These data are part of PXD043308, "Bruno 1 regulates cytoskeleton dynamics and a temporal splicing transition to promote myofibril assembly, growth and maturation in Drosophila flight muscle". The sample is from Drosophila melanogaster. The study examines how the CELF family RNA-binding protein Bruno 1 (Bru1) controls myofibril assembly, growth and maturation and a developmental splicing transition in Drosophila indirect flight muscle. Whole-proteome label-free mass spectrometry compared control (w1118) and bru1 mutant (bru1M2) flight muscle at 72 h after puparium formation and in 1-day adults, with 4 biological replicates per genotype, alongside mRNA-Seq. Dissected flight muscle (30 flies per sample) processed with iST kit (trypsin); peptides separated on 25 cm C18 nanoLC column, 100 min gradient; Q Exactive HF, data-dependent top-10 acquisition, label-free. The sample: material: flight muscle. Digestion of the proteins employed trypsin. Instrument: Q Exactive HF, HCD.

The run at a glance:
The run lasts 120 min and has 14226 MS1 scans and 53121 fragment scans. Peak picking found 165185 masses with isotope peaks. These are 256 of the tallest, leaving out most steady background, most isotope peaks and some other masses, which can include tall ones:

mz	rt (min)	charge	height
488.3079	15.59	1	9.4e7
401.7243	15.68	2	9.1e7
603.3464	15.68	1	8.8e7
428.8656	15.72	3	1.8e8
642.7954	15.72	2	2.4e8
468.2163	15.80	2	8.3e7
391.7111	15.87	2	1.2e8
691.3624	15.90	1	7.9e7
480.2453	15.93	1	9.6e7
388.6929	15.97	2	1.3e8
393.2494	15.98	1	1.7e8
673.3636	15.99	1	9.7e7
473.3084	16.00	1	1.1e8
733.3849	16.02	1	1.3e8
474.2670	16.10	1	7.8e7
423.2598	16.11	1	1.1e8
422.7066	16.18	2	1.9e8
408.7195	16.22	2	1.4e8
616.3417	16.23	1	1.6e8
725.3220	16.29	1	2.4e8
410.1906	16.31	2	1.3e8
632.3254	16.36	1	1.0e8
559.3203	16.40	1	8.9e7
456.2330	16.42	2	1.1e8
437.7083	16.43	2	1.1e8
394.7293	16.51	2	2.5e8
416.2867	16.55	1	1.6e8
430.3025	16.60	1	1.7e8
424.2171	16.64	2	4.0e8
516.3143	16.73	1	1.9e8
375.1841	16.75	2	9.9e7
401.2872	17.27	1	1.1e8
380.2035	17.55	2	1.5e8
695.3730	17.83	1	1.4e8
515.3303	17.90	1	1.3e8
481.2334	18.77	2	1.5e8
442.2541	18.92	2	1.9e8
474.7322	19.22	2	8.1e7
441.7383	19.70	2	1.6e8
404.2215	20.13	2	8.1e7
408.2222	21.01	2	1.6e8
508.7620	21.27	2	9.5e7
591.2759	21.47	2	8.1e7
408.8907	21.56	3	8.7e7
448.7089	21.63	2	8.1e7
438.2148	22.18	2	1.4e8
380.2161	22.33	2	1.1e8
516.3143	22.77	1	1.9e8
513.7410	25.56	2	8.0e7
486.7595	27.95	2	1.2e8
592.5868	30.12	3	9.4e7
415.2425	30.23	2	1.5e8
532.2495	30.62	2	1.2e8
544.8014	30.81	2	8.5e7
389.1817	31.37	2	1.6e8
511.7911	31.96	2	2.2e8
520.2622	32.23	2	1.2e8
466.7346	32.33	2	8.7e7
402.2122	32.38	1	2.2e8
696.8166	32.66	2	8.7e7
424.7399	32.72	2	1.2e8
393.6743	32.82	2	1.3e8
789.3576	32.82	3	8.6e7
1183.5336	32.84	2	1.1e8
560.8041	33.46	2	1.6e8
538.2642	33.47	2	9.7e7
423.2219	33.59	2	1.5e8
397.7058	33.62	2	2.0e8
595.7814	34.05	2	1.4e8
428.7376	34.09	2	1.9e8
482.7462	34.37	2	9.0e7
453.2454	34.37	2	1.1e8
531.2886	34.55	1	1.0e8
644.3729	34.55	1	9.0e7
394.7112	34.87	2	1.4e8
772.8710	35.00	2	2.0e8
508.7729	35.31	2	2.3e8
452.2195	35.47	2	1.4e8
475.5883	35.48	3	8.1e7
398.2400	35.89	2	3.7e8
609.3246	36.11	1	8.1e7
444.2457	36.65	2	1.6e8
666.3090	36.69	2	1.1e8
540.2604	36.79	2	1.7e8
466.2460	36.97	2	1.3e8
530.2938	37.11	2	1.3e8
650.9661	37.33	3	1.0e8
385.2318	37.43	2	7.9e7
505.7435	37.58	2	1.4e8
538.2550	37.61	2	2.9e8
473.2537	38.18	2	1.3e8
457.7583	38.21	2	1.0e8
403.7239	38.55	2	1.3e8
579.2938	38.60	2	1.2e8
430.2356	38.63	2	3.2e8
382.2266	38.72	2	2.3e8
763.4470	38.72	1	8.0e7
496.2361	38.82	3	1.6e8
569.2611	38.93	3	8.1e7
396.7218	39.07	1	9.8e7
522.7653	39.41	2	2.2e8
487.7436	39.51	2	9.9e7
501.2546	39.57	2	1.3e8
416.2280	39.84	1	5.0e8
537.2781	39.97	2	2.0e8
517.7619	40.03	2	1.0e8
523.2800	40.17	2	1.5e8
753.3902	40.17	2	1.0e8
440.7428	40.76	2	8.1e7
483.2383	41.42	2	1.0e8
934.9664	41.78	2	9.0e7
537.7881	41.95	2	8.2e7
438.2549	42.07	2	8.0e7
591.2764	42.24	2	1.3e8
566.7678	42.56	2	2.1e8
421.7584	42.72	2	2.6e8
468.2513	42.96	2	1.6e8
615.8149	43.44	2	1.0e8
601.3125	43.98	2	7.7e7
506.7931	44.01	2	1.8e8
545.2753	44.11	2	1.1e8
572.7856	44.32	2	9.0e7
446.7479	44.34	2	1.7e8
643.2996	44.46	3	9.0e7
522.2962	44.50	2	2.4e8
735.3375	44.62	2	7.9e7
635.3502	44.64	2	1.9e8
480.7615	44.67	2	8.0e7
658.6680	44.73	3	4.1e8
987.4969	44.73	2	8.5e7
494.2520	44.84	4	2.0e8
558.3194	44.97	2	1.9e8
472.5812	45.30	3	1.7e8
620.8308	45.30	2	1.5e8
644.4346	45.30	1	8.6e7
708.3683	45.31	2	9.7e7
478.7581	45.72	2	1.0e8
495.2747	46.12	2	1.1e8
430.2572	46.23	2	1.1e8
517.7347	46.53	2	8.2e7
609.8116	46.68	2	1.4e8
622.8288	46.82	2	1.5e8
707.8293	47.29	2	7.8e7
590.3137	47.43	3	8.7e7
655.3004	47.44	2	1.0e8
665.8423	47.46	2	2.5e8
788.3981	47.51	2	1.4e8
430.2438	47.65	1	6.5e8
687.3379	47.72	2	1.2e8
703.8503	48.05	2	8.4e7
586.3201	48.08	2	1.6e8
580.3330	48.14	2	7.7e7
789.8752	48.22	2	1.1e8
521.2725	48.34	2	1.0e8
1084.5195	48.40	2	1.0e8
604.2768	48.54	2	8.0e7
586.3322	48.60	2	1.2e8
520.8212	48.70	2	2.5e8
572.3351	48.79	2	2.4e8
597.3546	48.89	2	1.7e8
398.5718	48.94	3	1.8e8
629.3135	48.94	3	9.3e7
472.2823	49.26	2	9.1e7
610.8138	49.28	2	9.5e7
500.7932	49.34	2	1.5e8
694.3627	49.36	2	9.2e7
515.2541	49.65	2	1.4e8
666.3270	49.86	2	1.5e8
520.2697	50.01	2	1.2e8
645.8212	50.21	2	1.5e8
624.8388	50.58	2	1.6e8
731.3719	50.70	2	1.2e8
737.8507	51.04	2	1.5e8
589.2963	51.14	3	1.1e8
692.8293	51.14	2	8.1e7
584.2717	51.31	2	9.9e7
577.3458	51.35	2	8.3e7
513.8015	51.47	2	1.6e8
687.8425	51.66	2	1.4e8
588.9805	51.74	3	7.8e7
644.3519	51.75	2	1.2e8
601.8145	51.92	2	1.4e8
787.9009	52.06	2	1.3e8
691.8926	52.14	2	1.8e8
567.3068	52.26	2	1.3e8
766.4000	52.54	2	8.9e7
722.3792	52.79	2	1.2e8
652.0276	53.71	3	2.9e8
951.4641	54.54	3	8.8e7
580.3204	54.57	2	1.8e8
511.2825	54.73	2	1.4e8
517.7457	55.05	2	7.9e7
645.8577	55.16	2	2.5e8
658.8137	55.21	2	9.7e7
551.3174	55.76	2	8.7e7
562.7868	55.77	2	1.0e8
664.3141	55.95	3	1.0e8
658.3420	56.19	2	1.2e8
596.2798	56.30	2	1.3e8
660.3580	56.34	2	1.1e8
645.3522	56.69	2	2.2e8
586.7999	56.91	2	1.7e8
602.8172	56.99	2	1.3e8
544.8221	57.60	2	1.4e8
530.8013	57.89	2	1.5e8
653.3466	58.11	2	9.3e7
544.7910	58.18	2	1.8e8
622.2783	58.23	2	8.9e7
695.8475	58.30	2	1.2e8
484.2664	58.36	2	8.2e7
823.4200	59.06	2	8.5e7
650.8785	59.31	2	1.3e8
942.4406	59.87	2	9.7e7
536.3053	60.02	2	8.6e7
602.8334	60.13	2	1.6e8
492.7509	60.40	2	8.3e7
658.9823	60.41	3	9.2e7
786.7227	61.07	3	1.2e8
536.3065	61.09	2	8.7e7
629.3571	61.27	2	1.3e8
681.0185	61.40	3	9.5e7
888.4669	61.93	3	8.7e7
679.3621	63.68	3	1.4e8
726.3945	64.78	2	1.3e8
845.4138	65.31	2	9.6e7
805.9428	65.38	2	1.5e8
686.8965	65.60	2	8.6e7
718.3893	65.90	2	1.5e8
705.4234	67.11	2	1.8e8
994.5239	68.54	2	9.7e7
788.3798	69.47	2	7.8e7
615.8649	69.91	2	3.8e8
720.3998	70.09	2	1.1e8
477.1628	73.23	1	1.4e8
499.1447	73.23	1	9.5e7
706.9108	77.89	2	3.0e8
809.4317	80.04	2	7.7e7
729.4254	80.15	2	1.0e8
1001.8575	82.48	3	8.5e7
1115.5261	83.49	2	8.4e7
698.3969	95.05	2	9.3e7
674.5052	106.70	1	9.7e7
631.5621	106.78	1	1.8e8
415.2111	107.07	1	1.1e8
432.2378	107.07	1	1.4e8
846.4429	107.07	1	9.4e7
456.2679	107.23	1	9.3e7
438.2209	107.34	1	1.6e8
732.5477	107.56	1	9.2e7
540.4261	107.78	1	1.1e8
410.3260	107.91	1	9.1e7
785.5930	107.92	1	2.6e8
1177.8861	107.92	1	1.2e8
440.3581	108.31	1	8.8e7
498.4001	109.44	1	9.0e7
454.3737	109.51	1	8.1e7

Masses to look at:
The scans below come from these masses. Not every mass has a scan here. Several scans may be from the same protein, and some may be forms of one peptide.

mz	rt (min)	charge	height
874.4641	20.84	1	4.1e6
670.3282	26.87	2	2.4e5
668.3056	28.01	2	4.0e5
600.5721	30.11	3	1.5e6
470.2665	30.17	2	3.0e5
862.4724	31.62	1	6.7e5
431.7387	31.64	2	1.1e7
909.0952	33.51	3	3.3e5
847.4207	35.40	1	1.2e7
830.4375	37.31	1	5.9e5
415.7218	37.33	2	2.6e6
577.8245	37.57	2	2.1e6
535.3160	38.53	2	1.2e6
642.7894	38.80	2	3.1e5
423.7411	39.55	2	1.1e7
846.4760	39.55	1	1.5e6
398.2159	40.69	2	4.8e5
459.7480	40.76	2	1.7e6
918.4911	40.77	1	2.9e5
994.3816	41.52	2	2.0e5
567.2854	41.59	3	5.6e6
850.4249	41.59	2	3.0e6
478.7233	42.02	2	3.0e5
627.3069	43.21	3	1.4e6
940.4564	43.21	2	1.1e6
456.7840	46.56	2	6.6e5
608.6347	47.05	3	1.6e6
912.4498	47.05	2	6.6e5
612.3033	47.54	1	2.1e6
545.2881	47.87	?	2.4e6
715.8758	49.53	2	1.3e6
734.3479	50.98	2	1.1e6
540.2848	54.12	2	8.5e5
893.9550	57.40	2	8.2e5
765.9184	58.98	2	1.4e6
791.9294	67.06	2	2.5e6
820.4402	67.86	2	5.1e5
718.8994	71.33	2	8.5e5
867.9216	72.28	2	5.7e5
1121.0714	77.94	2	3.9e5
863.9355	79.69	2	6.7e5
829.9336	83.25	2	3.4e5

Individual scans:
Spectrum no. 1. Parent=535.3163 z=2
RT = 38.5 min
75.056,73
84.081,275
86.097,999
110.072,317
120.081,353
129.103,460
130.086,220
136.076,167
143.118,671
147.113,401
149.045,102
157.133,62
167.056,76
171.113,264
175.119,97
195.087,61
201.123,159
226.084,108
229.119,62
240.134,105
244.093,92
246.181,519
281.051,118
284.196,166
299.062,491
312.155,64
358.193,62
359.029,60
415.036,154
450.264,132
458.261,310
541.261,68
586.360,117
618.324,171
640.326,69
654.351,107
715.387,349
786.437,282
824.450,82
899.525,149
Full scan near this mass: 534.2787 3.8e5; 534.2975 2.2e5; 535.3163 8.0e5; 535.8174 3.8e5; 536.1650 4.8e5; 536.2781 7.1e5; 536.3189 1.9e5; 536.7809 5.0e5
Explained peaks: 147.11 -> y1, 246.18 -> y2, 458.26 -> y4, 586.36 -> y5, 786.44 -> y7, 899.53 -> y8, 450.26 -> y8^2+, 171.11 -> b2, 284.20 -> b3, 824.45 -> b8, 129.10 -> y1-H2O, 130.09 -> y1-NH3, 143.12 -> a2, 312.16 -> internal PDV, 84.08 -> K-NH3 immonium, 86.10 -> L/I immonium
Sequence: GILAEKPDVK, very strong
Source protein: HL05804p (stw, Q7JQF6)

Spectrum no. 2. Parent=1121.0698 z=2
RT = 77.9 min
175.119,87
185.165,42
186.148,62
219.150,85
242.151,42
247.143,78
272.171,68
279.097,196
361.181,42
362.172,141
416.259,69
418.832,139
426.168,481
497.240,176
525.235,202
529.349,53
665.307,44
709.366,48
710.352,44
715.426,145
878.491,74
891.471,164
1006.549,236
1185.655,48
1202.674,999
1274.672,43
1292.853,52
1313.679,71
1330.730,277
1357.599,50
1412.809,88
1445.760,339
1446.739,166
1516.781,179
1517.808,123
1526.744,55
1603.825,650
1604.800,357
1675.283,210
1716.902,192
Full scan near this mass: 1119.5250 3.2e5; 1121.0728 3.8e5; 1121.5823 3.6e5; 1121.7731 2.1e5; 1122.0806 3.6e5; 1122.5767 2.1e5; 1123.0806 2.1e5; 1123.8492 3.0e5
Explained peaks: 175.12 -> y1, 416.26 -> y3, 529.35 -> y4, 715.43 -> y5, 878.49 -> y6, 1006.55 -> y8, 1202.67 -> y10, 1330.73 -> y11, 1445.76 -> y12, 1516.78 -> y13, 1603.83 -> y14, 1716.90 -> y15, 279.10 -> b2, 426.17 -> b3, 525.24 -> b4, 1185.66 -> y10-NH3, 497.24 -> a4, 219.15 -> internal FV-CO, 242.15 -> internal IQ, 247.14 -> internal FV, 362.17 -> internal DFV
Sequence: YDFVISADQPVGAYWIQLR, very strong
Source protein: HL05804p (stw, Q7JQF6)

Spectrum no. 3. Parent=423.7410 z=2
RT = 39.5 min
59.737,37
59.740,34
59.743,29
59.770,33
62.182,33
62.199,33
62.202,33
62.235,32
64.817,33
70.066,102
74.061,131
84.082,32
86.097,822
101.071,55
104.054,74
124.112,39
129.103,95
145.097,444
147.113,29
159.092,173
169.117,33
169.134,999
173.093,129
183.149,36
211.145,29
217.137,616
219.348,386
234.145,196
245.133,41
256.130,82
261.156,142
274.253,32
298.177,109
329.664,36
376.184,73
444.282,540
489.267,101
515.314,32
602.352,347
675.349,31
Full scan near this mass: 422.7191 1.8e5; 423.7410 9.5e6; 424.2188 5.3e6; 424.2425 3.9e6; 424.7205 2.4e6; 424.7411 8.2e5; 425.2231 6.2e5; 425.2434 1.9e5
Explained peaks: 147.11 -> y1, 234.15 -> y2, 444.28 -> y4, 515.31 -> y5, 602.35 -> y6, 245.13 -> b2, 129.10 -> y1-H2O, 217.14 -> a2, 183.15 -> internal PL-CO, 211.15 -> internal PL, 256.13 -> internal SAP, 298.18 -> internal PLS, 70.07 -> P immonium, 84.08 -> K-NH3 immonium, 86.10 -> L/I immonium, 104.05 -> M immonium
Sequence: LMSAPLSK, very strong
Source protein: GEO07453p1 (RpL26, Q9VVU2)

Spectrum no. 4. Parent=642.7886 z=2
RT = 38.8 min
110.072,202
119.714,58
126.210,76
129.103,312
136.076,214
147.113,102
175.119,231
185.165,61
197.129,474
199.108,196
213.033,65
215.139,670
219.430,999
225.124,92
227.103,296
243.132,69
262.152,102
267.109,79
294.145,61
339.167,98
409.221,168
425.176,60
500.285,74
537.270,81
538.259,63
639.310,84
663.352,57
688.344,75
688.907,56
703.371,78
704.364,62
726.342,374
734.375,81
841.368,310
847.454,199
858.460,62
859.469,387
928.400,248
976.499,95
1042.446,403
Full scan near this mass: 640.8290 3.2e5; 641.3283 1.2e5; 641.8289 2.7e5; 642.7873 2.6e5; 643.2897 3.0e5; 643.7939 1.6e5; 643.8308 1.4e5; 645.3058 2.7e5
Explained peaks: 175.12 -> y1, 262.15 -> y2, 409.22 -> y3, 538.26 -> y4, 639.31 -> y5, 726.34 -> y6, 841.37 -> y7, 928.40 -> y8, 1042.45 -> y9, 243.13 -> b2, 225.12 -> b2-H2O, 339.17 -> b3-H2O, 215.14 -> a2
Sequence: EINSDSTEFSR, very strong
Source protein: Protein Gawky (gw, Q8SY33)

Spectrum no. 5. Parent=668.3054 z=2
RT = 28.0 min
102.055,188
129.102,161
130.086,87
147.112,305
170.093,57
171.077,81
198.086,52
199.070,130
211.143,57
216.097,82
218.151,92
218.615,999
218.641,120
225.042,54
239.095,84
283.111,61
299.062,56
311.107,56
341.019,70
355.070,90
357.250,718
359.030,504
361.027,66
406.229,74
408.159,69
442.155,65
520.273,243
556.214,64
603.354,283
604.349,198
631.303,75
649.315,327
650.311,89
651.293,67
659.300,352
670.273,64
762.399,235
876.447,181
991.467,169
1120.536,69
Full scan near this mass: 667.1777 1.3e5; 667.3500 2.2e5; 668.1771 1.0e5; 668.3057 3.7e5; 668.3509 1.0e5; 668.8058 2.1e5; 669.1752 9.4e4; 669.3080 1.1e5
Explained peaks: 147.11 -> y1, 218.15 -> y2, 406.23 -> y4, 520.27 -> y5, 649.32 -> y6, 762.40 -> y7, 876.45 -> y8, 991.47 -> y9, 216.10 -> b2, 129.10 -> y1-H2O, 130.09 -> y1-NH3, 631.30 -> y6-H2O, 198.09 -> b2-H2O, 199.07 -> b2-NH3, 442.16 -> b4-H2O, 670.27 -> b6-NH3, 659.30 -> prec-H2O^2+, 102.06 -> E immonium
Sequence: QSEDNLENSTAK, very strong
Source protein: TAR DNA-binding protein 43 (cocoon, Q9VUN2)

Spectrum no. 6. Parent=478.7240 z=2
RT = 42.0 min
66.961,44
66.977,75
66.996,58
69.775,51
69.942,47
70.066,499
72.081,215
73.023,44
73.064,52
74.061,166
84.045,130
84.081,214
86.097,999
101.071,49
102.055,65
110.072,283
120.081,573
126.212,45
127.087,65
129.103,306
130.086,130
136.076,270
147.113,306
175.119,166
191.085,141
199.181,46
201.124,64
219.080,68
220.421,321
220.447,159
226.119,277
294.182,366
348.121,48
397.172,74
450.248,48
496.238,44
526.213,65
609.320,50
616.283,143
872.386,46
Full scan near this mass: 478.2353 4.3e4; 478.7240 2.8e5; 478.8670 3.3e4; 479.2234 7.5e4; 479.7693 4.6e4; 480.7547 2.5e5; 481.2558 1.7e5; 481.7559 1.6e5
Explained peaks: 147.11 -> y1, 294.18 -> y2, 496.24 -> y4, 609.32 -> y5, 219.08 -> b2, 348.12 -> b3, 129.10 -> y1-H2O, 130.09 -> y1-NH3, 191.09 -> a2, 201.12 -> internal LS, 84.05 -> E-H2O immonium, 84.08 -> K-NH3 immonium, 86.10 -> L/I immonium, 102.06 -> E immonium, 120.08 -> F immonium
Sequence: M[Oxidation]AELSDFK, very strong
Source protein: GH28342p (Dmel\CG1773, Q7K2L4)

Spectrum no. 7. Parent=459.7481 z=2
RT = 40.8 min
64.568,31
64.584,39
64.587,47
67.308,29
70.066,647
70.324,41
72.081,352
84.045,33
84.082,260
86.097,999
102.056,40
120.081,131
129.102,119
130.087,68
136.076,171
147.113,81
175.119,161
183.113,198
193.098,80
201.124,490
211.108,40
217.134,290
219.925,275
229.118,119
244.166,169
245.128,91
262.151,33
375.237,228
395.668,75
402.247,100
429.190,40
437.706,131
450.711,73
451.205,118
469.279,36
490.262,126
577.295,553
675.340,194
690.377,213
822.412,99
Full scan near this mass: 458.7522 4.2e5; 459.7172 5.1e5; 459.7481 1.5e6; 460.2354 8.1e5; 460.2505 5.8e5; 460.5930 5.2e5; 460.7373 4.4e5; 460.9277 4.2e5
Explained peaks: 175.12 -> y1, 262.15 -> y2, 375.24 -> y3, 490.26 -> y4, 577.30 -> y5, 690.38 -> y6, 229.12 -> b2, 245.13 -> y2-NH3, 211.11 -> b2-H2O, 102.06 -> a1, 201.12 -> a2, 72.08 -> V immonium, 84.05 -> E-H2O immonium, 86.10 -> L/I immonium
Sequence: EVISDLSR, very strong
Source protein: Innexin inx2 (Inx2, Q9V427)

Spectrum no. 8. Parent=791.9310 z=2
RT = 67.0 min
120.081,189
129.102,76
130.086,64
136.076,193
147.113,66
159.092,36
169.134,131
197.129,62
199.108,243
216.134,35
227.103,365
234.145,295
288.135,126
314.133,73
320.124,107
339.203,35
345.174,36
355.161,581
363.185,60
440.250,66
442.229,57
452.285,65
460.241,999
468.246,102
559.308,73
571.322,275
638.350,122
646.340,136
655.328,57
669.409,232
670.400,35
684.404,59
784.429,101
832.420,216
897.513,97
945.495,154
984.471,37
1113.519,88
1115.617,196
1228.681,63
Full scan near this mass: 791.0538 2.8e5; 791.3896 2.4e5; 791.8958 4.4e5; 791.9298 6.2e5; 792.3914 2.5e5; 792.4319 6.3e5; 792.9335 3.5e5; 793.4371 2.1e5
Explained peaks: 147.11 -> y1, 234.15 -> y2, 363.19 -> y3, 460.24 -> y4, 559.31 -> y5, 646.34 -> y6, 832.42 -> y7, 945.50 -> y8, 1115.62 -> y10, 1228.68 -> y11, 227.10 -> b2, 355.16 -> b3, 468.25 -> b4, 638.35 -> b6, 129.10 -> y1-H2O, 130.09 -> y1-NH3, 216.13 -> y2-H2O, 345.17 -> y3-H2O, 442.23 -> y4-H2O, 199.11 -> a2, 440.25 -> a4, 169.13 -> internal VP-CO, 197.13 -> internal VP, 314.13 -> internal PES, 159.09 -> W immonium
Sequence: PEQLGLLWSVPESK, very strong
Source protein: Uncharacterized protein, isoform E (CG17041, B7YZE5)

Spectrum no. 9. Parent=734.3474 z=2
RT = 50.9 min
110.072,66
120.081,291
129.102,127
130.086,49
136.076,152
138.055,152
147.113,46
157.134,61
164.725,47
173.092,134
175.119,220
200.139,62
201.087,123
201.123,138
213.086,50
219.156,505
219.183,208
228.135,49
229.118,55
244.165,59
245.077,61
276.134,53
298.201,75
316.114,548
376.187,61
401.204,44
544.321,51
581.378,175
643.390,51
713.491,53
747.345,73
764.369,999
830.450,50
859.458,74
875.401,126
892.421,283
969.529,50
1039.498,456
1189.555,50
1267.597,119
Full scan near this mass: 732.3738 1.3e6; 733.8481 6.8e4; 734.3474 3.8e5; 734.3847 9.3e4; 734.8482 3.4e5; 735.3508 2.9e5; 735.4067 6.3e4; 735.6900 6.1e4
Explained peaks: 175.12 -> y1, 764.37 -> y6, 892.42 -> y7, 1039.50 -> y8, 1267.60 -> y10, 201.09 -> b2, 316.11 -> b3, 747.35 -> y6-NH3, 875.40 -> y7-NH3, 173.09 -> a2, 201.12 -> internal DL-CO, 229.12 -> internal DL, 245.08 -> internal ED, 276.13 -> internal FQ, 376.19 -> internal DLF, 120.08 -> F immonium, 136.08 -> Y immonium
Sequence: AEDLFQPNTYNR, very strong
Source protein: HL05804p (stw, Q7JQF6)

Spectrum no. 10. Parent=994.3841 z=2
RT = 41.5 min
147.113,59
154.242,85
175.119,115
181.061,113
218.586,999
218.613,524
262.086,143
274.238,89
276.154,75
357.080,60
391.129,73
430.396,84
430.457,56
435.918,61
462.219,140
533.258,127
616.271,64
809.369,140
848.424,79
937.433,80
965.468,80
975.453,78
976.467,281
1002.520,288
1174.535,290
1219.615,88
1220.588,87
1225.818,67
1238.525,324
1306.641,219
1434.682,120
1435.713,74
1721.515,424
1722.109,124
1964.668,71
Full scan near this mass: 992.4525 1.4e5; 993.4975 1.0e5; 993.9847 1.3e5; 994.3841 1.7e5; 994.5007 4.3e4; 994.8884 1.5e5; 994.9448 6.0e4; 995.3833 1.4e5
Explained peaks: 147.11 -> y1, 276.15 -> y2, 462.22 -> y4, 533.26 -> y5, 809.37 -> y7, 937.43 -> y8, 1238.53 -> y11, 262.09 -> b2, 391.13 -> b3, 1174.54 -> y11-CH4SO
Sequence: NM[Oxidation]EEDDPM[Oxidation]GQFEAGEEK, very strong
Source protein: Uncharacterized protein, isoform E (CG17041, B7YZE5)

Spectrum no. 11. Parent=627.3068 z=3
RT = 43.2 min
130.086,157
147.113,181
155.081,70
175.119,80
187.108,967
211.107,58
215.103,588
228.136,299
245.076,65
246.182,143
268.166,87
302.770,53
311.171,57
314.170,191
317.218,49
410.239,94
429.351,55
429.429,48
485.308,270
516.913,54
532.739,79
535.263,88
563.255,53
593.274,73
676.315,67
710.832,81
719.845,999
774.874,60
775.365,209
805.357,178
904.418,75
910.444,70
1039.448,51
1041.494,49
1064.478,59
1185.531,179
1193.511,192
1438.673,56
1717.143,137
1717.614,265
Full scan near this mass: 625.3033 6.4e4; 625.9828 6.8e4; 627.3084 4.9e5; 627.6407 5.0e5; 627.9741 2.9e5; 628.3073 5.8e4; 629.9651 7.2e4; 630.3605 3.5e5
Explained peaks: 147.11 -> y1, 246.18 -> y2, 676.32 -> y6, 805.36 -> y7, 904.42 -> y8, 1041.49 -> y9, 1185.53 -> y11, 593.27 -> y11^2+, 1438.67 -> y14, 719.85 -> y14^2+, 215.10 -> b2, 314.17 -> b3, 130.09 -> y1-NH3, 710.83 -> y14-H2O^2+, 774.87 -> y15-H2O^2+, 775.37 -> y15-NH3^2+, 187.11 -> a2, 155.08 -> internal PG, 228.14 -> internal VQ, 245.08 -> internal ED, 311.17 -> internal PGVG, 535.26 -> internal PGVGSH
Sequence: DVVQPGVGSHVEGEDEVK, very strong
Source protein: Innexin inx2 (Inx2, Q9V427)

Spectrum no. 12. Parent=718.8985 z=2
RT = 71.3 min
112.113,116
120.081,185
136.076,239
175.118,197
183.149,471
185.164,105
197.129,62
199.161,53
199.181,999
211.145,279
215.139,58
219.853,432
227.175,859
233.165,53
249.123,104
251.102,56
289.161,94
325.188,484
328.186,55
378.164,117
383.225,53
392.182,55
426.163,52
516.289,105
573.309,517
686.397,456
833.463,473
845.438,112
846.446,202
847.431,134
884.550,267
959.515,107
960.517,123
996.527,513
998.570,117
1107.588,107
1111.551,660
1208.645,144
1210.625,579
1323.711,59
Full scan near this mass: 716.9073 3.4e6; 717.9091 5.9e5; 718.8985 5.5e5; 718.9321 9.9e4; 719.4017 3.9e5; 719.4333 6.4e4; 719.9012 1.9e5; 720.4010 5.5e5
Explained peaks: 175.12 -> y1, 289.16 -> y2, 516.29 -> y4, 573.31 -> y5, 686.40 -> y6, 833.46 -> y7, 996.53 -> y8, 1111.55 -> y9, 1210.63 -> y10, 1323.71 -> y11, 227.18 -> b2, 199.18 -> a2, 328.19 -> internal LVD, 378.16 -> internal VDY, 426.16 -> internal DYF, 120.08 -> F immonium, 136.08 -> Y immonium
Sequence: ILVDYFIGNLNR, very strong
Source protein: Innexin inx2 (Inx2, Q9V427)

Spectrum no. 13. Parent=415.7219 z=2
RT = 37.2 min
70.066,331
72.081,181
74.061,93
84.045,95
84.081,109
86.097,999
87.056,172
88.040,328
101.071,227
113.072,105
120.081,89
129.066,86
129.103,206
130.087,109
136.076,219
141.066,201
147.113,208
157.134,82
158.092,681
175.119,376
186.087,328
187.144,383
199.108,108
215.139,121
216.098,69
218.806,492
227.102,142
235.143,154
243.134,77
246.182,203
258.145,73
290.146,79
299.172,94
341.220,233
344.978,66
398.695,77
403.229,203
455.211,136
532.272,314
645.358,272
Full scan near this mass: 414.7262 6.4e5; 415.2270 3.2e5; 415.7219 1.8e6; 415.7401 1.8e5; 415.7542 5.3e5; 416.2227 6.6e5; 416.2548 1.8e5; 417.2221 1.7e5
Explained peaks: 175.12 -> y1, 290.15 -> y2, 403.23 -> y3, 532.27 -> y4, 645.36 -> y5, 186.09 -> b2, 299.17 -> b3, 87.06 -> a1, 158.09 -> a2, 215.14 -> internal LE-CO, 243.13 -> internal LE, 84.05 -> E-H2O immonium, 86.10 -> L/I immonium, 88.04 -> D immonium
Sequence: NALEIDR, very strong
Source protein: HL05804p (stw, Q7JQF6)

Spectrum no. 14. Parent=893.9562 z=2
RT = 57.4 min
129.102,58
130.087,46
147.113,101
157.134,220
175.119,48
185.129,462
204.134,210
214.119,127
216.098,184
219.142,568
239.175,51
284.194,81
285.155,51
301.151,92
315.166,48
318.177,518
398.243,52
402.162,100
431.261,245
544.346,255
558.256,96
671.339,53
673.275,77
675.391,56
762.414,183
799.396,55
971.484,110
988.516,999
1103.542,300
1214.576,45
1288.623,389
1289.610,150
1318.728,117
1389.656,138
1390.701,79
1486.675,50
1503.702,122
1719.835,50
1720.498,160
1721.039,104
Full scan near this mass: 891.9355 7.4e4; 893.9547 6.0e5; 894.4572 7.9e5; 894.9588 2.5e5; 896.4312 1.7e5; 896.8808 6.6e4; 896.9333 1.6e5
Explained peaks: 147.11 -> y1, 204.13 -> y2, 318.18 -> y3, 431.26 -> y4, 544.35 -> y5, 675.39 -> y6, 762.41 -> y7, 988.52 -> y9, 1103.54 -> y10, 1288.62 -> y12, 1503.70 -> y14, 185.13 -> b2, 284.19 -> b3, 398.24 -> b4, 799.40 -> b8, 129.10 -> y1-H2O, 130.09 -> y1-NH3, 301.15 -> y3-NH3, 971.48 -> y9-NH3, 1214.58 -> y11-NH3, 1486.68 -> y14-NH3, 157.13 -> a2, 214.12 -> internal VN, 216.10 -> internal NT, 285.16 -> internal AVN, 315.17 -> internal VNT, 402.16 -> internal TGQD, 558.26 -> internal PESML, 671.34 -> internal PESMLI
Sequence: LAVNTGQDPESMLINGK, very strong
Source protein: HL05804p (stw, Q7JQF6)

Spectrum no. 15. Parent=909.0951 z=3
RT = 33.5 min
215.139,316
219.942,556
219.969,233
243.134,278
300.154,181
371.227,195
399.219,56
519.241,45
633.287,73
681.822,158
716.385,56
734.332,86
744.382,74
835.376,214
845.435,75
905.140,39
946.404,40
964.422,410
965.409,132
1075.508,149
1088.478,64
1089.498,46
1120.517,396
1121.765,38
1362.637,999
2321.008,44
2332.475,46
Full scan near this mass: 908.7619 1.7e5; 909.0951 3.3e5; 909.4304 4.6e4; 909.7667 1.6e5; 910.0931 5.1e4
Explained peaks: no ion series assigned
Sequence: no reliable match

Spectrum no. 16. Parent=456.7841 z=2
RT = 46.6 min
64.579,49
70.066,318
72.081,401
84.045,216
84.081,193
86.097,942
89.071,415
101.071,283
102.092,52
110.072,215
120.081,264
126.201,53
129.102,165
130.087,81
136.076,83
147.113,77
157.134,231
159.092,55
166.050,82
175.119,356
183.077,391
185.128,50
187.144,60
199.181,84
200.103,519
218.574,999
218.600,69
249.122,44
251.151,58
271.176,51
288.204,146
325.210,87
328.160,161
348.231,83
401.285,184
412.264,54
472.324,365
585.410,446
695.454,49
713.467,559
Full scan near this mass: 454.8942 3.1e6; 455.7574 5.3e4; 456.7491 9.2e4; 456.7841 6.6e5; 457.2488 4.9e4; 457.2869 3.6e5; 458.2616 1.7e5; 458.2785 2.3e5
Explained peaks: 175.12 -> y1, 288.20 -> y2, 401.29 -> y3, 472.32 -> y4, 585.41 -> y5, 713.47 -> y6, 200.10 -> b2, 328.16 -> b3, 271.18 -> y2-NH3, 183.08 -> b2-NH3, 157.13 -> internal LA-CO, 185.13 -> internal LA, 84.05 -> Q-NH3 immonium, 86.10 -> L/I immonium, 101.07 -> Q immonium
Sequence: AQQLAILR, very strong
Source protein: HL05804p (stw, Q7JQF6)

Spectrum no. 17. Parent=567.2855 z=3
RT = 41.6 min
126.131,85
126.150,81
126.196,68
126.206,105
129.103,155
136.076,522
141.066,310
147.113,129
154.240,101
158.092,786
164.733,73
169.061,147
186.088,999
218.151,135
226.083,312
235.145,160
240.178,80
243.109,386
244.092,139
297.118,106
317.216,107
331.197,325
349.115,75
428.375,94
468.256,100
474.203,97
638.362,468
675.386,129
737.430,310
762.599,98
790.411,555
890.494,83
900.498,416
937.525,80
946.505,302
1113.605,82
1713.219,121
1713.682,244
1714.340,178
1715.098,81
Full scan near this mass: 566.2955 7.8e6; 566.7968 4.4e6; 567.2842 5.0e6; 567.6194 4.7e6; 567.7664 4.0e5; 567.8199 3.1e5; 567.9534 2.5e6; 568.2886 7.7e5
Explained peaks: 147.11 -> y1, 331.20 -> y3, 468.26 -> y4, 638.36 -> y6, 737.43 -> y7, 900.50 -> y8, 1113.61 -> y10, 244.09 -> b2, 129.10 -> y1-H2O, 226.08 -> b2-H2O, 297.12 -> b3-H2O, 136.08 -> Y immonium
Sequence: ENANGTNVYVGIHPSK, very strong
Source protein: GEO07453p1 (RpL26, Q9VVU2)
Probable co-eluting peptide: NAGVDGAMVVAK (2+, m/z 566.30): 186.09 -> b2, 218.15 -> y2, 243.11 -> b3, 317.22 -> y3, 675.39 -> y7, 790.41 -> y8, 946.51 -> y10

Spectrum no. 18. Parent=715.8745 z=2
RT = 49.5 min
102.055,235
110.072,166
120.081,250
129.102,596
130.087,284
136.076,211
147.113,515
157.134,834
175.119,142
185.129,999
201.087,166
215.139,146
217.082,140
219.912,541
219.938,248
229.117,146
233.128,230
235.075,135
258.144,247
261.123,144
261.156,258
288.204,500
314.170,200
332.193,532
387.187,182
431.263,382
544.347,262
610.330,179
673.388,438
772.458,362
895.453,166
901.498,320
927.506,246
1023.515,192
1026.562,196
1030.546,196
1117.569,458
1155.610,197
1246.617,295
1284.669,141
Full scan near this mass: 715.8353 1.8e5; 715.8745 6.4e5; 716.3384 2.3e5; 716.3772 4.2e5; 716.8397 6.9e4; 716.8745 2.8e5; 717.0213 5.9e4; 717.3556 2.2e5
Explained peaks: 147.11 -> y1, 261.16 -> y2, 332.19 -> y3, 431.26 -> y4, 544.35 -> y5, 673.39 -> y6, 772.46 -> y7, 901.50 -> y8, 1030.55 -> y9, 1117.57 -> y10, 1246.62 -> y11, 185.13 -> b2, 314.17 -> b3, 129.10 -> y1-H2O, 130.09 -> y1-NH3, 157.13 -> a2, 201.09 -> internal AE, 217.08 -> internal ES, 229.12 -> internal EV, 102.06 -> E immonium
Sequence: LAESEEVELVANK, very strong
Source protein: Innexin inx2 (Inx2, Q9V427)

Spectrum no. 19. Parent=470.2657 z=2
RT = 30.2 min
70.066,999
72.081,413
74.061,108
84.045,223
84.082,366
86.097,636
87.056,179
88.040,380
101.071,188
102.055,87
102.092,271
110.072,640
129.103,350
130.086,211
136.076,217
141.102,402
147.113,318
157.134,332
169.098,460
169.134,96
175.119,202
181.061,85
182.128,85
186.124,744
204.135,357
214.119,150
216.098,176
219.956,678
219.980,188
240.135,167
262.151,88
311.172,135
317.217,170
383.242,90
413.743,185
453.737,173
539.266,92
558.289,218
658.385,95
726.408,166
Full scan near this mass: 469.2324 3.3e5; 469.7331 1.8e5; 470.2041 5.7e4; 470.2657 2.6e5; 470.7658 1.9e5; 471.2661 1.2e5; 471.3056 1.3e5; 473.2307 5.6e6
Explained peaks: no ion series assigned
Sequence: no reliable match

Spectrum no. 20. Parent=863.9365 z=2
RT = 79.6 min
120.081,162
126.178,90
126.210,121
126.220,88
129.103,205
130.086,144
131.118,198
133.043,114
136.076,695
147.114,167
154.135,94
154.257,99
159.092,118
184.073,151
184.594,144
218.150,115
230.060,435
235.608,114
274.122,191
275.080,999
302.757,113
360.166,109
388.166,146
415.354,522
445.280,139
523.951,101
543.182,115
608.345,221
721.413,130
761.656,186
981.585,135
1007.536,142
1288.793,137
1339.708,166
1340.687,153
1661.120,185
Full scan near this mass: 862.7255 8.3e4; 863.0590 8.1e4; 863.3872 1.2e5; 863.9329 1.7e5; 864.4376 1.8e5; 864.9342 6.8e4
Explained peaks: 147.11 -> y1, 445.28 -> y4, 608.35 -> y5, 981.59 -> y8, 1339.71 -> y11, 275.08 -> b2, 388.17 -> b3, 129.10 -> y1-H2O, 130.09 -> y1-NH3, 543.18 -> b5-NH3, 133.04 -> a1, 360.17 -> a3, 120.08 -> F immonium, 136.08 -> Y immonium, 159.09 -> W immonium
Sequence: C[Carbamidomethyl]NIGDWFLLYQLGK, very strong
Source protein: Innexin inx2 (Inx2, Q9V427)

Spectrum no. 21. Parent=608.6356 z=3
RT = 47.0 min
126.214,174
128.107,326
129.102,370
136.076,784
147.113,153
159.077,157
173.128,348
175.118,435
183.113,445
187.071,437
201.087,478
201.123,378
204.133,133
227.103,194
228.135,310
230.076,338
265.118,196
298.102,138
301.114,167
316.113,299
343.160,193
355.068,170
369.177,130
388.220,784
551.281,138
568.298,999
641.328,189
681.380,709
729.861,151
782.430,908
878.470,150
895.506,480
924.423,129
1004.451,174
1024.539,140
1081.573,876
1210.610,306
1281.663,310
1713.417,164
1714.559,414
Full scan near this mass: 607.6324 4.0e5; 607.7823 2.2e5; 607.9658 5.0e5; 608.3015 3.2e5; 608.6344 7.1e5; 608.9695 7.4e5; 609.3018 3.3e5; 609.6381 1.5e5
Explained peaks: 175.12 -> y1, 568.30 -> y5, 681.38 -> y6, 782.43 -> y7, 895.51 -> y8, 1024.54 -> y9, 1081.57 -> y10, 1210.61 -> y11, 1281.66 -> y12, 641.33 -> y12^2+, 228.14 -> b2, 343.16 -> b3, 878.47 -> y8-NH3, 159.08 -> internal DA-CO, 187.07 -> internal DA, 201.09 -> internal AE, 230.08 -> internal ND, 298.10 -> internal DAE-H2O, 301.11 -> internal NDA, 316.11 -> internal DAE
Sequence: INDAEAEGELTLGHQAR, very strong
Source protein: Uncharacterized protein, isoform E (CG17041, B7YZE5)

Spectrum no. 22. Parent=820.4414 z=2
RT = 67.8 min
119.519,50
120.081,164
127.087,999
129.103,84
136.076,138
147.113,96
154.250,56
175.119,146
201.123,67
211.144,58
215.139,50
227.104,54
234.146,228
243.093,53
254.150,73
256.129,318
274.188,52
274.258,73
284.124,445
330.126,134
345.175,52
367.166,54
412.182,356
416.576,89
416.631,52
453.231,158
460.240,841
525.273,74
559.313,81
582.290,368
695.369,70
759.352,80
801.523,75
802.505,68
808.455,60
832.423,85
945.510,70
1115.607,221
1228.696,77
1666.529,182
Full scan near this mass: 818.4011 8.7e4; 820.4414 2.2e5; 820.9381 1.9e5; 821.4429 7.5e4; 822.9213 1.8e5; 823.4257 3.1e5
Relative to scan 8, the neutral mass is about 57.02 Da heavier. Shared peaks include scan 8's y1, y2, y4, y5, y7, y8, y10 and y11. Moved by the same mass: that scan's b2 to 284.12, b3 to 412.18, b4 to 525.27, b6 to 695.37.
Explained peaks: 147.11 -> y1, 234.15 -> y2, 460.24 -> y4, 559.31 -> y5, 832.42 -> y7, 945.51 -> y8, 1115.61 -> y10, 1228.70 -> y11, 284.12 -> b2, 412.18 -> b3, 525.27 -> b4, 582.29 -> b5, 695.37 -> b6, 808.46 -> b7, 129.10 -> y1-H2O, 345.18 -> y3-H2O, 127.09 -> a1, 256.13 -> a2, 227.10 -> internal PE
Sequence: [Carbamidomethyl]-PEQLGLLWSVPESK, moderate; alternatively PE[Carbamidomethyl]QLGLLWSVPESK, very weak
The fragments leave the site open.
Source protein: Uncharacterized protein, isoform E (CG17041, B7YZE5), if the peptide is right

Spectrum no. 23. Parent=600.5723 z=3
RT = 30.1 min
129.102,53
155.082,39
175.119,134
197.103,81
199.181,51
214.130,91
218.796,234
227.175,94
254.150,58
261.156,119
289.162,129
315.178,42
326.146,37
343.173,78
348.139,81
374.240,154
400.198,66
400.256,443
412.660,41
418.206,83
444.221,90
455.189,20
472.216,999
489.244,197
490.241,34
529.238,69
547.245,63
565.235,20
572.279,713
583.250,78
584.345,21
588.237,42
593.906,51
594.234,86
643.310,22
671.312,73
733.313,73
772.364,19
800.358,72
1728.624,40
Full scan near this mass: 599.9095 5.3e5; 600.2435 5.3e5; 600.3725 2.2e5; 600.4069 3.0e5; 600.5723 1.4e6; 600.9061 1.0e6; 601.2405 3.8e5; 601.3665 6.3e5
Explained peaks: no ion series assigned
Sequence: unknown

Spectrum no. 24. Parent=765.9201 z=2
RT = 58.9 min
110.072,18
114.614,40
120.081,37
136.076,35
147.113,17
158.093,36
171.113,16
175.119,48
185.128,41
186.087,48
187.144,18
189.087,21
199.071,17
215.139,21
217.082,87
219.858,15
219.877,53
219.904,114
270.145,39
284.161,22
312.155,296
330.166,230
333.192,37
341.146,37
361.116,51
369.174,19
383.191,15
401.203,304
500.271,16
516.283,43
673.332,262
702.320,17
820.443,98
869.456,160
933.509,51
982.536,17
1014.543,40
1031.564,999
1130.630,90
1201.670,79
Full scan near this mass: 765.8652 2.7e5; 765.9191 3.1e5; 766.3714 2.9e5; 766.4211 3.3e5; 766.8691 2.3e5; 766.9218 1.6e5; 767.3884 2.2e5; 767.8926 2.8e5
Explained peaks: 175.12 -> y1, 1031.56 -> y9, 516.28 -> y9^2+, 1130.63 -> y10, 1201.67 -> y11, 217.08 -> b2, 330.17 -> b3, 401.20 -> b4, 500.27 -> b5, 158.09 -> y1-NH3, 1014.54 -> y9-NH3, 199.07 -> b2-H2O, 312.16 -> b3-H2O, 383.19 -> b4-H2O, 189.09 -> a2, 171.11 -> internal AV, 185.13 -> internal IA, 187.14 -> internal TI-CO, 215.14 -> internal TI, 136.08 -> Y immonium
Sequence: DTIAVPNNGYVVIR, weak; alternatively DTIAVPNNGYVVLR, weak
The sequence fits with Ile and with Leu.
Source protein: HL05804p (stw, Q7JQF6)

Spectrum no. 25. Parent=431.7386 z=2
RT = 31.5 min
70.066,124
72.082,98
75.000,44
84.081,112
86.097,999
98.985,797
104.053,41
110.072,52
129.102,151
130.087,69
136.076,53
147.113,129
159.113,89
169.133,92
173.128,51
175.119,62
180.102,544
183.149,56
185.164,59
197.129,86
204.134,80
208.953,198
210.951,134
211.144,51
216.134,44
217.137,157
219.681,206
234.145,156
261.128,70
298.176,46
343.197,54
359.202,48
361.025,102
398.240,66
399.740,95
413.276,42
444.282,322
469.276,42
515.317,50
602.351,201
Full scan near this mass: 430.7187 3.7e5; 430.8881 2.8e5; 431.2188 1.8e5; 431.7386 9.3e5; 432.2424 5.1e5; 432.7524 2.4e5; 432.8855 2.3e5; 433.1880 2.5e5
Relative to scan 3, this peptide measures about 16.00 Da heavier. Recurring here: that scan's y1, y2, y4, y5 and y6. Shifted by that mass: scan 3's b2 to 261.13.
Explained peaks: 147.11 -> y1, 234.15 -> y2, 444.28 -> y4, 515.32 -> y5, 602.35 -> y6, 261.13 -> b2, 129.10 -> y1-H2O, 130.09 -> y1-NH3, 216.13 -> y2-H2O, 197.13 -> b2-CH4SO, 399.74 -> prec-CH4SO^2+, 298.18 -> internal PLS, 70.07 -> P immonium, 84.08 -> K-NH3 immonium, 86.10 -> L/I immonium, 104.05 -> M immonium
Sequence: LM[Oxidation]SAPLSK, very strong
Source protein: GEO07453p1 (RpL26, Q9VVU2)

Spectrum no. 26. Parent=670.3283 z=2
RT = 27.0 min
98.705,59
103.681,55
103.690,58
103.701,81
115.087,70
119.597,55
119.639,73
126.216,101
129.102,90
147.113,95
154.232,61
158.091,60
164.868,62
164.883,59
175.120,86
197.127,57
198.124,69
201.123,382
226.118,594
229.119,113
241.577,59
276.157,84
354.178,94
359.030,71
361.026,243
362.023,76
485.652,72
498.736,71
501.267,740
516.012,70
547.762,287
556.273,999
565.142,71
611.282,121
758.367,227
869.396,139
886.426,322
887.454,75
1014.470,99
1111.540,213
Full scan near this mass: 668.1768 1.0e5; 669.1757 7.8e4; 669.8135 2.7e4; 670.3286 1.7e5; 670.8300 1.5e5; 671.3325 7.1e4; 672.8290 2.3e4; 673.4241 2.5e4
Explained peaks: 147.11 -> y1, 276.16 -> y2, 501.27 -> y4, 758.37 -> y6, 886.43 -> y7, 1111.54 -> y9, 556.27 -> y9^2+, 229.12 -> b2, 129.10 -> y1-H2O, 869.40 -> y7-NH3, 498.74 -> y8-H2O^2+, 547.76 -> y9-NH3^2+, 201.12 -> a2, 197.13 -> internal VP, 198.12 -> internal PQ-CO, 226.12 -> internal PQ, 354.18 -> internal PQQ, 611.28 -> internal PQQEQ
Sequence: EVPQQEQPQEK, very strong
Source protein: Uncharacterized protein, isoform E (CG17041, B7YZE5)

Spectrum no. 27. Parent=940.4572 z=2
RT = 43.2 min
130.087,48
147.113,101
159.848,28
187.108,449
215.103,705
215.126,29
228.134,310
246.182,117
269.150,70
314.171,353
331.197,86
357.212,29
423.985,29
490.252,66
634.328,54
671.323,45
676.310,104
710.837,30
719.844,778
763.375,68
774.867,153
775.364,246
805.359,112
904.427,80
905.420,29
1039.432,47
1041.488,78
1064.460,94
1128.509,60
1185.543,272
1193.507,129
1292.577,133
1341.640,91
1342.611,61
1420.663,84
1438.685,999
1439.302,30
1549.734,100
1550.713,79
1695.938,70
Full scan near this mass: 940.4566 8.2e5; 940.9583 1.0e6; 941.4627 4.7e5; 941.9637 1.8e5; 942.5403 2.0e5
Same neutral mass as scan 11, at another charge and at about the same time. Recurring here: that scan's y2, y6, y7, y8, y9, y11, y14 and y14^2+.
Explained peaks: 147.11 -> y1, 246.18 -> y2, 490.25 -> y4, 676.31 -> y6, 805.36 -> y7, 904.43 -> y8, 1041.49 -> y9, 1128.51 -> y10, 1185.54 -> y11, 1341.64 -> y13, 671.32 -> y13^2+, 1438.69 -> y14, 719.84 -> y14^2+, 215.10 -> b2, 314.17 -> b3, 130.09 -> y1-NH3, 357.21 -> y3-H2O, 1420.66 -> y14-H2O, 710.84 -> y14-H2O^2+, 774.87 -> y15-H2O^2+, 775.36 -> y15-NH3^2+, 187.11 -> a2, 228.13 -> internal VQ
Sequence: DVVQPGVGSHVEGEDEVK, very strong
Source protein: Innexin inx2 (Inx2, Q9V427)

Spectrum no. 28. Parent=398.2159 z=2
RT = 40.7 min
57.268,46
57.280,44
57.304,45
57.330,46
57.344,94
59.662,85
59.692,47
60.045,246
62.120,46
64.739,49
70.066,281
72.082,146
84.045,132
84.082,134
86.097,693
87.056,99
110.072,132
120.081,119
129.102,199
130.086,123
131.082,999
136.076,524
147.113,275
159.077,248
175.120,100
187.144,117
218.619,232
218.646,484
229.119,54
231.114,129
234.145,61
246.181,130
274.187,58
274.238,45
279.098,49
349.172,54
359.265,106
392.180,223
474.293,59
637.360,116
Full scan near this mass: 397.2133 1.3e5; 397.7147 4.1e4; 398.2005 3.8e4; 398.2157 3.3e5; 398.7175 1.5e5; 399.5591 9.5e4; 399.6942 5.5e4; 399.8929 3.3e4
Explained peaks: 147.11 -> y1, 246.18 -> y2, 359.27 -> y3, 474.29 -> y4, 637.36 -> y5, 159.08 -> b2, 129.10 -> y1-H2O, 130.09 -> y1-NH3, 60.05 -> a1, 131.08 -> a2, 229.12 -> internal DL, 279.10 -> internal YD, 392.18 -> internal YDL, 72.08 -> V immonium, 84.08 -> K-NH3 immonium, 86.10 -> L/I immonium, 136.08 -> Y immonium
Sequence: SAYDLVK, very strong
Source protein: Chitinase-like protein Idgf2 (Idgf2, Q9V3D4)

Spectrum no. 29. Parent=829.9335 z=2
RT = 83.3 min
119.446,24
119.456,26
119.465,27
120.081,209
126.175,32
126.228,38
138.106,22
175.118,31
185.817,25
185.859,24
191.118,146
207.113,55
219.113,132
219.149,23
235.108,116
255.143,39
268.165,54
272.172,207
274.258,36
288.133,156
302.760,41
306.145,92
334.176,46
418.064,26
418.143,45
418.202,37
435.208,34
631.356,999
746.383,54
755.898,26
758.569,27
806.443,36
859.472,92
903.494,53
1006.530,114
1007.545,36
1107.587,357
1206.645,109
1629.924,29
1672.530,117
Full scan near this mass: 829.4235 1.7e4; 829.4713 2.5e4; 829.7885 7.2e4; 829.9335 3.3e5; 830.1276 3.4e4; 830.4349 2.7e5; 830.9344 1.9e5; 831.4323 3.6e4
Explained peaks: 175.12 -> y1, 272.17 -> y2, 631.36 -> y5, 746.38 -> y6, 859.47 -> y7, 1006.53 -> y8, 1107.59 -> y9, 1206.65 -> y10, 219.11 -> b2, 306.15 -> b3, 255.14 -> y2-NH3, 288.13 -> b3-H2O, 435.21 -> b4-H2O, 191.12 -> a2, 207.11 -> internal FS-CO, 235.11 -> internal FS, 334.18 -> internal SFV, 120.08 -> F immonium
Sequence: AFSFVTFLDPYVPR, very strong
Source protein: TAR DNA-binding protein 43 (cocoon, Q9VUN2)

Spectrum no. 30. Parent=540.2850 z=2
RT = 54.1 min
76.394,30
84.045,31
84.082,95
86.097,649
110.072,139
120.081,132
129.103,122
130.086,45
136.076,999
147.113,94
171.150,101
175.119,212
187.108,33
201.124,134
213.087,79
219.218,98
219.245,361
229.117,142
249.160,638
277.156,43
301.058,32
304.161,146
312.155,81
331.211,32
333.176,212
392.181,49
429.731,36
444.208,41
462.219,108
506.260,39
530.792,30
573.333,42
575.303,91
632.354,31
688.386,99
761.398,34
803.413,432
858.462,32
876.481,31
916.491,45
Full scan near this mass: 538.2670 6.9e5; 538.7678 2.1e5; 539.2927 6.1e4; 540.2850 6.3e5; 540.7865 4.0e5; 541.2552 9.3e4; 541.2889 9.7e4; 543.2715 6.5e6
Explained peaks: 147.11 -> y1, 333.18 -> y3, 462.22 -> y4, 575.30 -> y5, 688.39 -> y6, 803.41 -> y7, 916.49 -> y8, 277.16 -> b2, 392.18 -> b3, 129.10 -> y1-H2O, 130.09 -> y1-NH3, 444.21 -> y4-H2O, 249.16 -> a2, 201.12 -> internal ID-CO, 229.12 -> internal ID, 84.05 -> E-H2O immonium, 84.08 -> K-NH3 immonium, 86.10 -> L/I immonium, 136.08 -> Y immonium
Sequence: YIDLLEGEK, very strong
Source protein: Chitinase-like protein Idgf2 (Idgf2, Q9V3D4)

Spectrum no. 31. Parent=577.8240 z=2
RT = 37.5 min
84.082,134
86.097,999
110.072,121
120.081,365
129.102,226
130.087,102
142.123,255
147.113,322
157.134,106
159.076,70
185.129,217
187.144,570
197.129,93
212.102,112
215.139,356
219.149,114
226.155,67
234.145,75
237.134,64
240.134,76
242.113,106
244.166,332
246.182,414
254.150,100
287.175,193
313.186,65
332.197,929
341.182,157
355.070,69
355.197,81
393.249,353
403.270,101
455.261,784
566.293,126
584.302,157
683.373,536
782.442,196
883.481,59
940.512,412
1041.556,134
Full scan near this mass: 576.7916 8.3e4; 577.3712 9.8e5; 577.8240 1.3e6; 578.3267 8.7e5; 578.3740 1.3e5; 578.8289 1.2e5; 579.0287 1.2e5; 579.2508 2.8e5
Explained peaks: 147.11 -> y1, 244.17 -> y2, 455.26 -> y4, 584.30 -> y5, 683.37 -> y6, 782.44 -> y7, 883.48 -> y8, 940.51 -> y9, 1041.56 -> y10, 215.14 -> b2, 129.10 -> y1-H2O, 130.09 -> y1-NH3, 226.16 -> y2-H2O, 341.18 -> y3-NH3, 566.29 -> y5-H2O, 197.13 -> b2-H2O, 254.15 -> b3-H2O, 355.20 -> b4-H2O, 187.14 -> a2, 159.08 -> internal TG, 212.10 -> internal PN, 84.08 -> K-NH3 immonium, 86.10 -> L/I immonium
Sequence: ITGTVVEPNPK, very strong
Source protein: HL05804p (stw, Q7JQF6)

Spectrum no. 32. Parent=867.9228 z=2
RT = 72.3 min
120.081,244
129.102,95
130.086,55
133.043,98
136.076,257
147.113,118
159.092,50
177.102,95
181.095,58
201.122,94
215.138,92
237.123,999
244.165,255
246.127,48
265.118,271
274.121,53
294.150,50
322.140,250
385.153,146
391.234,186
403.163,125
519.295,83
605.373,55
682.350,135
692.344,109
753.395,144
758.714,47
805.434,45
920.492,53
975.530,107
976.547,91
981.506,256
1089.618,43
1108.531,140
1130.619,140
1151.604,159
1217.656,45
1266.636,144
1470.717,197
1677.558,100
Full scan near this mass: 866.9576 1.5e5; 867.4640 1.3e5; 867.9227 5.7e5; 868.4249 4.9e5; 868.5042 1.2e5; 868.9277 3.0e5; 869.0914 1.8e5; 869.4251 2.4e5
Explained peaks: 147.11 -> y1, 244.17 -> y2, 391.23 -> y3, 519.30 -> y4, 682.35 -> y5, 753.40 -> y6, 981.51 -> y8, 1151.60 -> y10, 1266.64 -> y11, 1470.72 -> y13, 265.12 -> b2, 322.14 -> b3, 129.10 -> y1-H2O, 130.09 -> y1-NH3, 237.12 -> a2, 294.15 -> a3, 120.08 -> F immonium, 136.08 -> Y immonium
Sequence: TYGFDGLDLAYQFPK, very strong
Source protein: Chitinase-like protein Idgf2 (Idgf2, Q9V3D4)
Probable co-eluting peptide: ELC[Carbamidomethyl]IELGLITTDEVK (2+, m/z 866.96): 403.16 -> b3, 692.34 -> y6, 805.43 -> y7, 975.53 -> y9, 1217.66 -> y11

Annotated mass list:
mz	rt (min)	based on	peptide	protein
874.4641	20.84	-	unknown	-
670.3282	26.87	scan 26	EVPQQEQPQEK	Uncharacterized protein, isoform E (B7YZE5)
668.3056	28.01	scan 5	QSEDNLENSTAK	cocoon
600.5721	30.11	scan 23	unknown	-
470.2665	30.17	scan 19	unknown	-
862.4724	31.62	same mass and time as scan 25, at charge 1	LM[Oxidation]SAPLSK	RpL26
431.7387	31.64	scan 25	LM[Oxidation]SAPLSK	RpL26
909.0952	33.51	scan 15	unknown	-
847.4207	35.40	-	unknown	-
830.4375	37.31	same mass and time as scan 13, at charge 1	NALEIDR	stw
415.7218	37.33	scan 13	NALEIDR	stw
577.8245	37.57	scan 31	ITGTVVEPNPK	stw
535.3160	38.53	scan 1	GILAEKPDVK	stw
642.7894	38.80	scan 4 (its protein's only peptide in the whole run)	EINSDSTEFSR	gw (rests on one peptide)
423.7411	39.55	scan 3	LMSAPLSK	RpL26
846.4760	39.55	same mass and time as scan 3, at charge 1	LMSAPLSK	RpL26
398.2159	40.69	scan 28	SAYDLVK	Idgf2
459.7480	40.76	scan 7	EVISDLSR	Inx2
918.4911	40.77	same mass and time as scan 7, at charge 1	EVISDLSR	Inx2
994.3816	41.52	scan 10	NM[Oxidation]EEDDPM[Oxidation]GQFEAGEEK	Uncharacterized protein, isoform E (B7YZE5)
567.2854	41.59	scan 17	ENANGTNVYVGIHPSK	RpL26
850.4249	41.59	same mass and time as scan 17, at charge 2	ENANGTNVYVGIHPSK	RpL26
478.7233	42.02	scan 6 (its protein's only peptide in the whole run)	M[Oxidation]AELSDFK	GH28342p (Q7K2L4) (rests on one peptide)
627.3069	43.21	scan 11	DVVQPGVGSHVEGEDEVK	Inx2
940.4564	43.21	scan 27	DVVQPGVGSHVEGEDEVK	Inx2
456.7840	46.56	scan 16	AQQLAILR	stw
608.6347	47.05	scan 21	INDAEAEGELTLGHQAR	Uncharacterized protein, isoform E (B7YZE5)
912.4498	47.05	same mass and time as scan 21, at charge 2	INDAEAEGELTLGHQAR	Uncharacterized protein, isoform E (B7YZE5)
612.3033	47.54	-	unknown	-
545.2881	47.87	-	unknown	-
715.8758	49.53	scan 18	LAESEEVELVANK	Inx2
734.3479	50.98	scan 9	AEDLFQPNTYNR	stw
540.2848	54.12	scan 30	YIDLLEGEK	Idgf2
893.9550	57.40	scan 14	LAVNTGQDPESMLINGK	stw
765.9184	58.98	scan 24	DTIAVPNNGYVVIR (I or L uncertain)	stw
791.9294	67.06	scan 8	PEQLGLLWSVPESK	Uncharacterized protein, isoform E (B7YZE5)
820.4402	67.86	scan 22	[Carbamidomethyl]-PEQLGLLWSVPESK (uncertain)	Uncharacterized protein, isoform E (B7YZE5), if the peptide is right
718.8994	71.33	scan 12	ILVDYFIGNLNR	Inx2
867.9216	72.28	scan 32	TYGFDGLDLAYQFPK	Idgf2
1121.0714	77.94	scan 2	YDFVISADQPVGAYWIQLR	stw
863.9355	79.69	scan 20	C[Carbamidomethyl]NIGDWFLLYQLGK	Inx2
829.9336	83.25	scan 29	AFSFVTFLDPYVPR	cocoon

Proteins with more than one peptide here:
- Scans 1, 2, 9, 13, 14, 16, 24 and 31: 8 peptides of HL05804p (stw, Q7JQF6). These scans cover residues 142-152, 372-388, 464-482, 492-499, 546-562, 574-585 and 716-729 of its 784 residues.
- Scans 3, 17 and 25: 2 peptides of GEO07453p1 (RpL26, Q9VVU2). These scans cover residues 29-36 and 88-103 of its 149 residues.
- Scans 5 and 29: 2 peptides of TAR DNA-binding protein 43 (cocoon, Q9VUN2). These scans cover residues 85-96 and 229-242 of its 318 residues.
- Scans 7, 11, 12, 18, 20 and 27: 5 peptides of Innexin inx2 (Inx2, Q9V427). These scans cover residues 87-104, 161-172, 309-335 and 344-351 of its 367 residues.
- Scans 8, 10, 21 and 26: 4 peptides of Uncharacterized protein, isoform E (CG17041, B7YZE5). These scans cover residues 2-15, 120-136 and 342-369 of its 452 residues. Scan 22 may belong here too.
- Scans 28, 30 and 32: 3 peptides of Chitinase-like protein Idgf2 (Idgf2, Q9V3D4). These scans cover residues 117-125 and 134-155 of its 440 residues.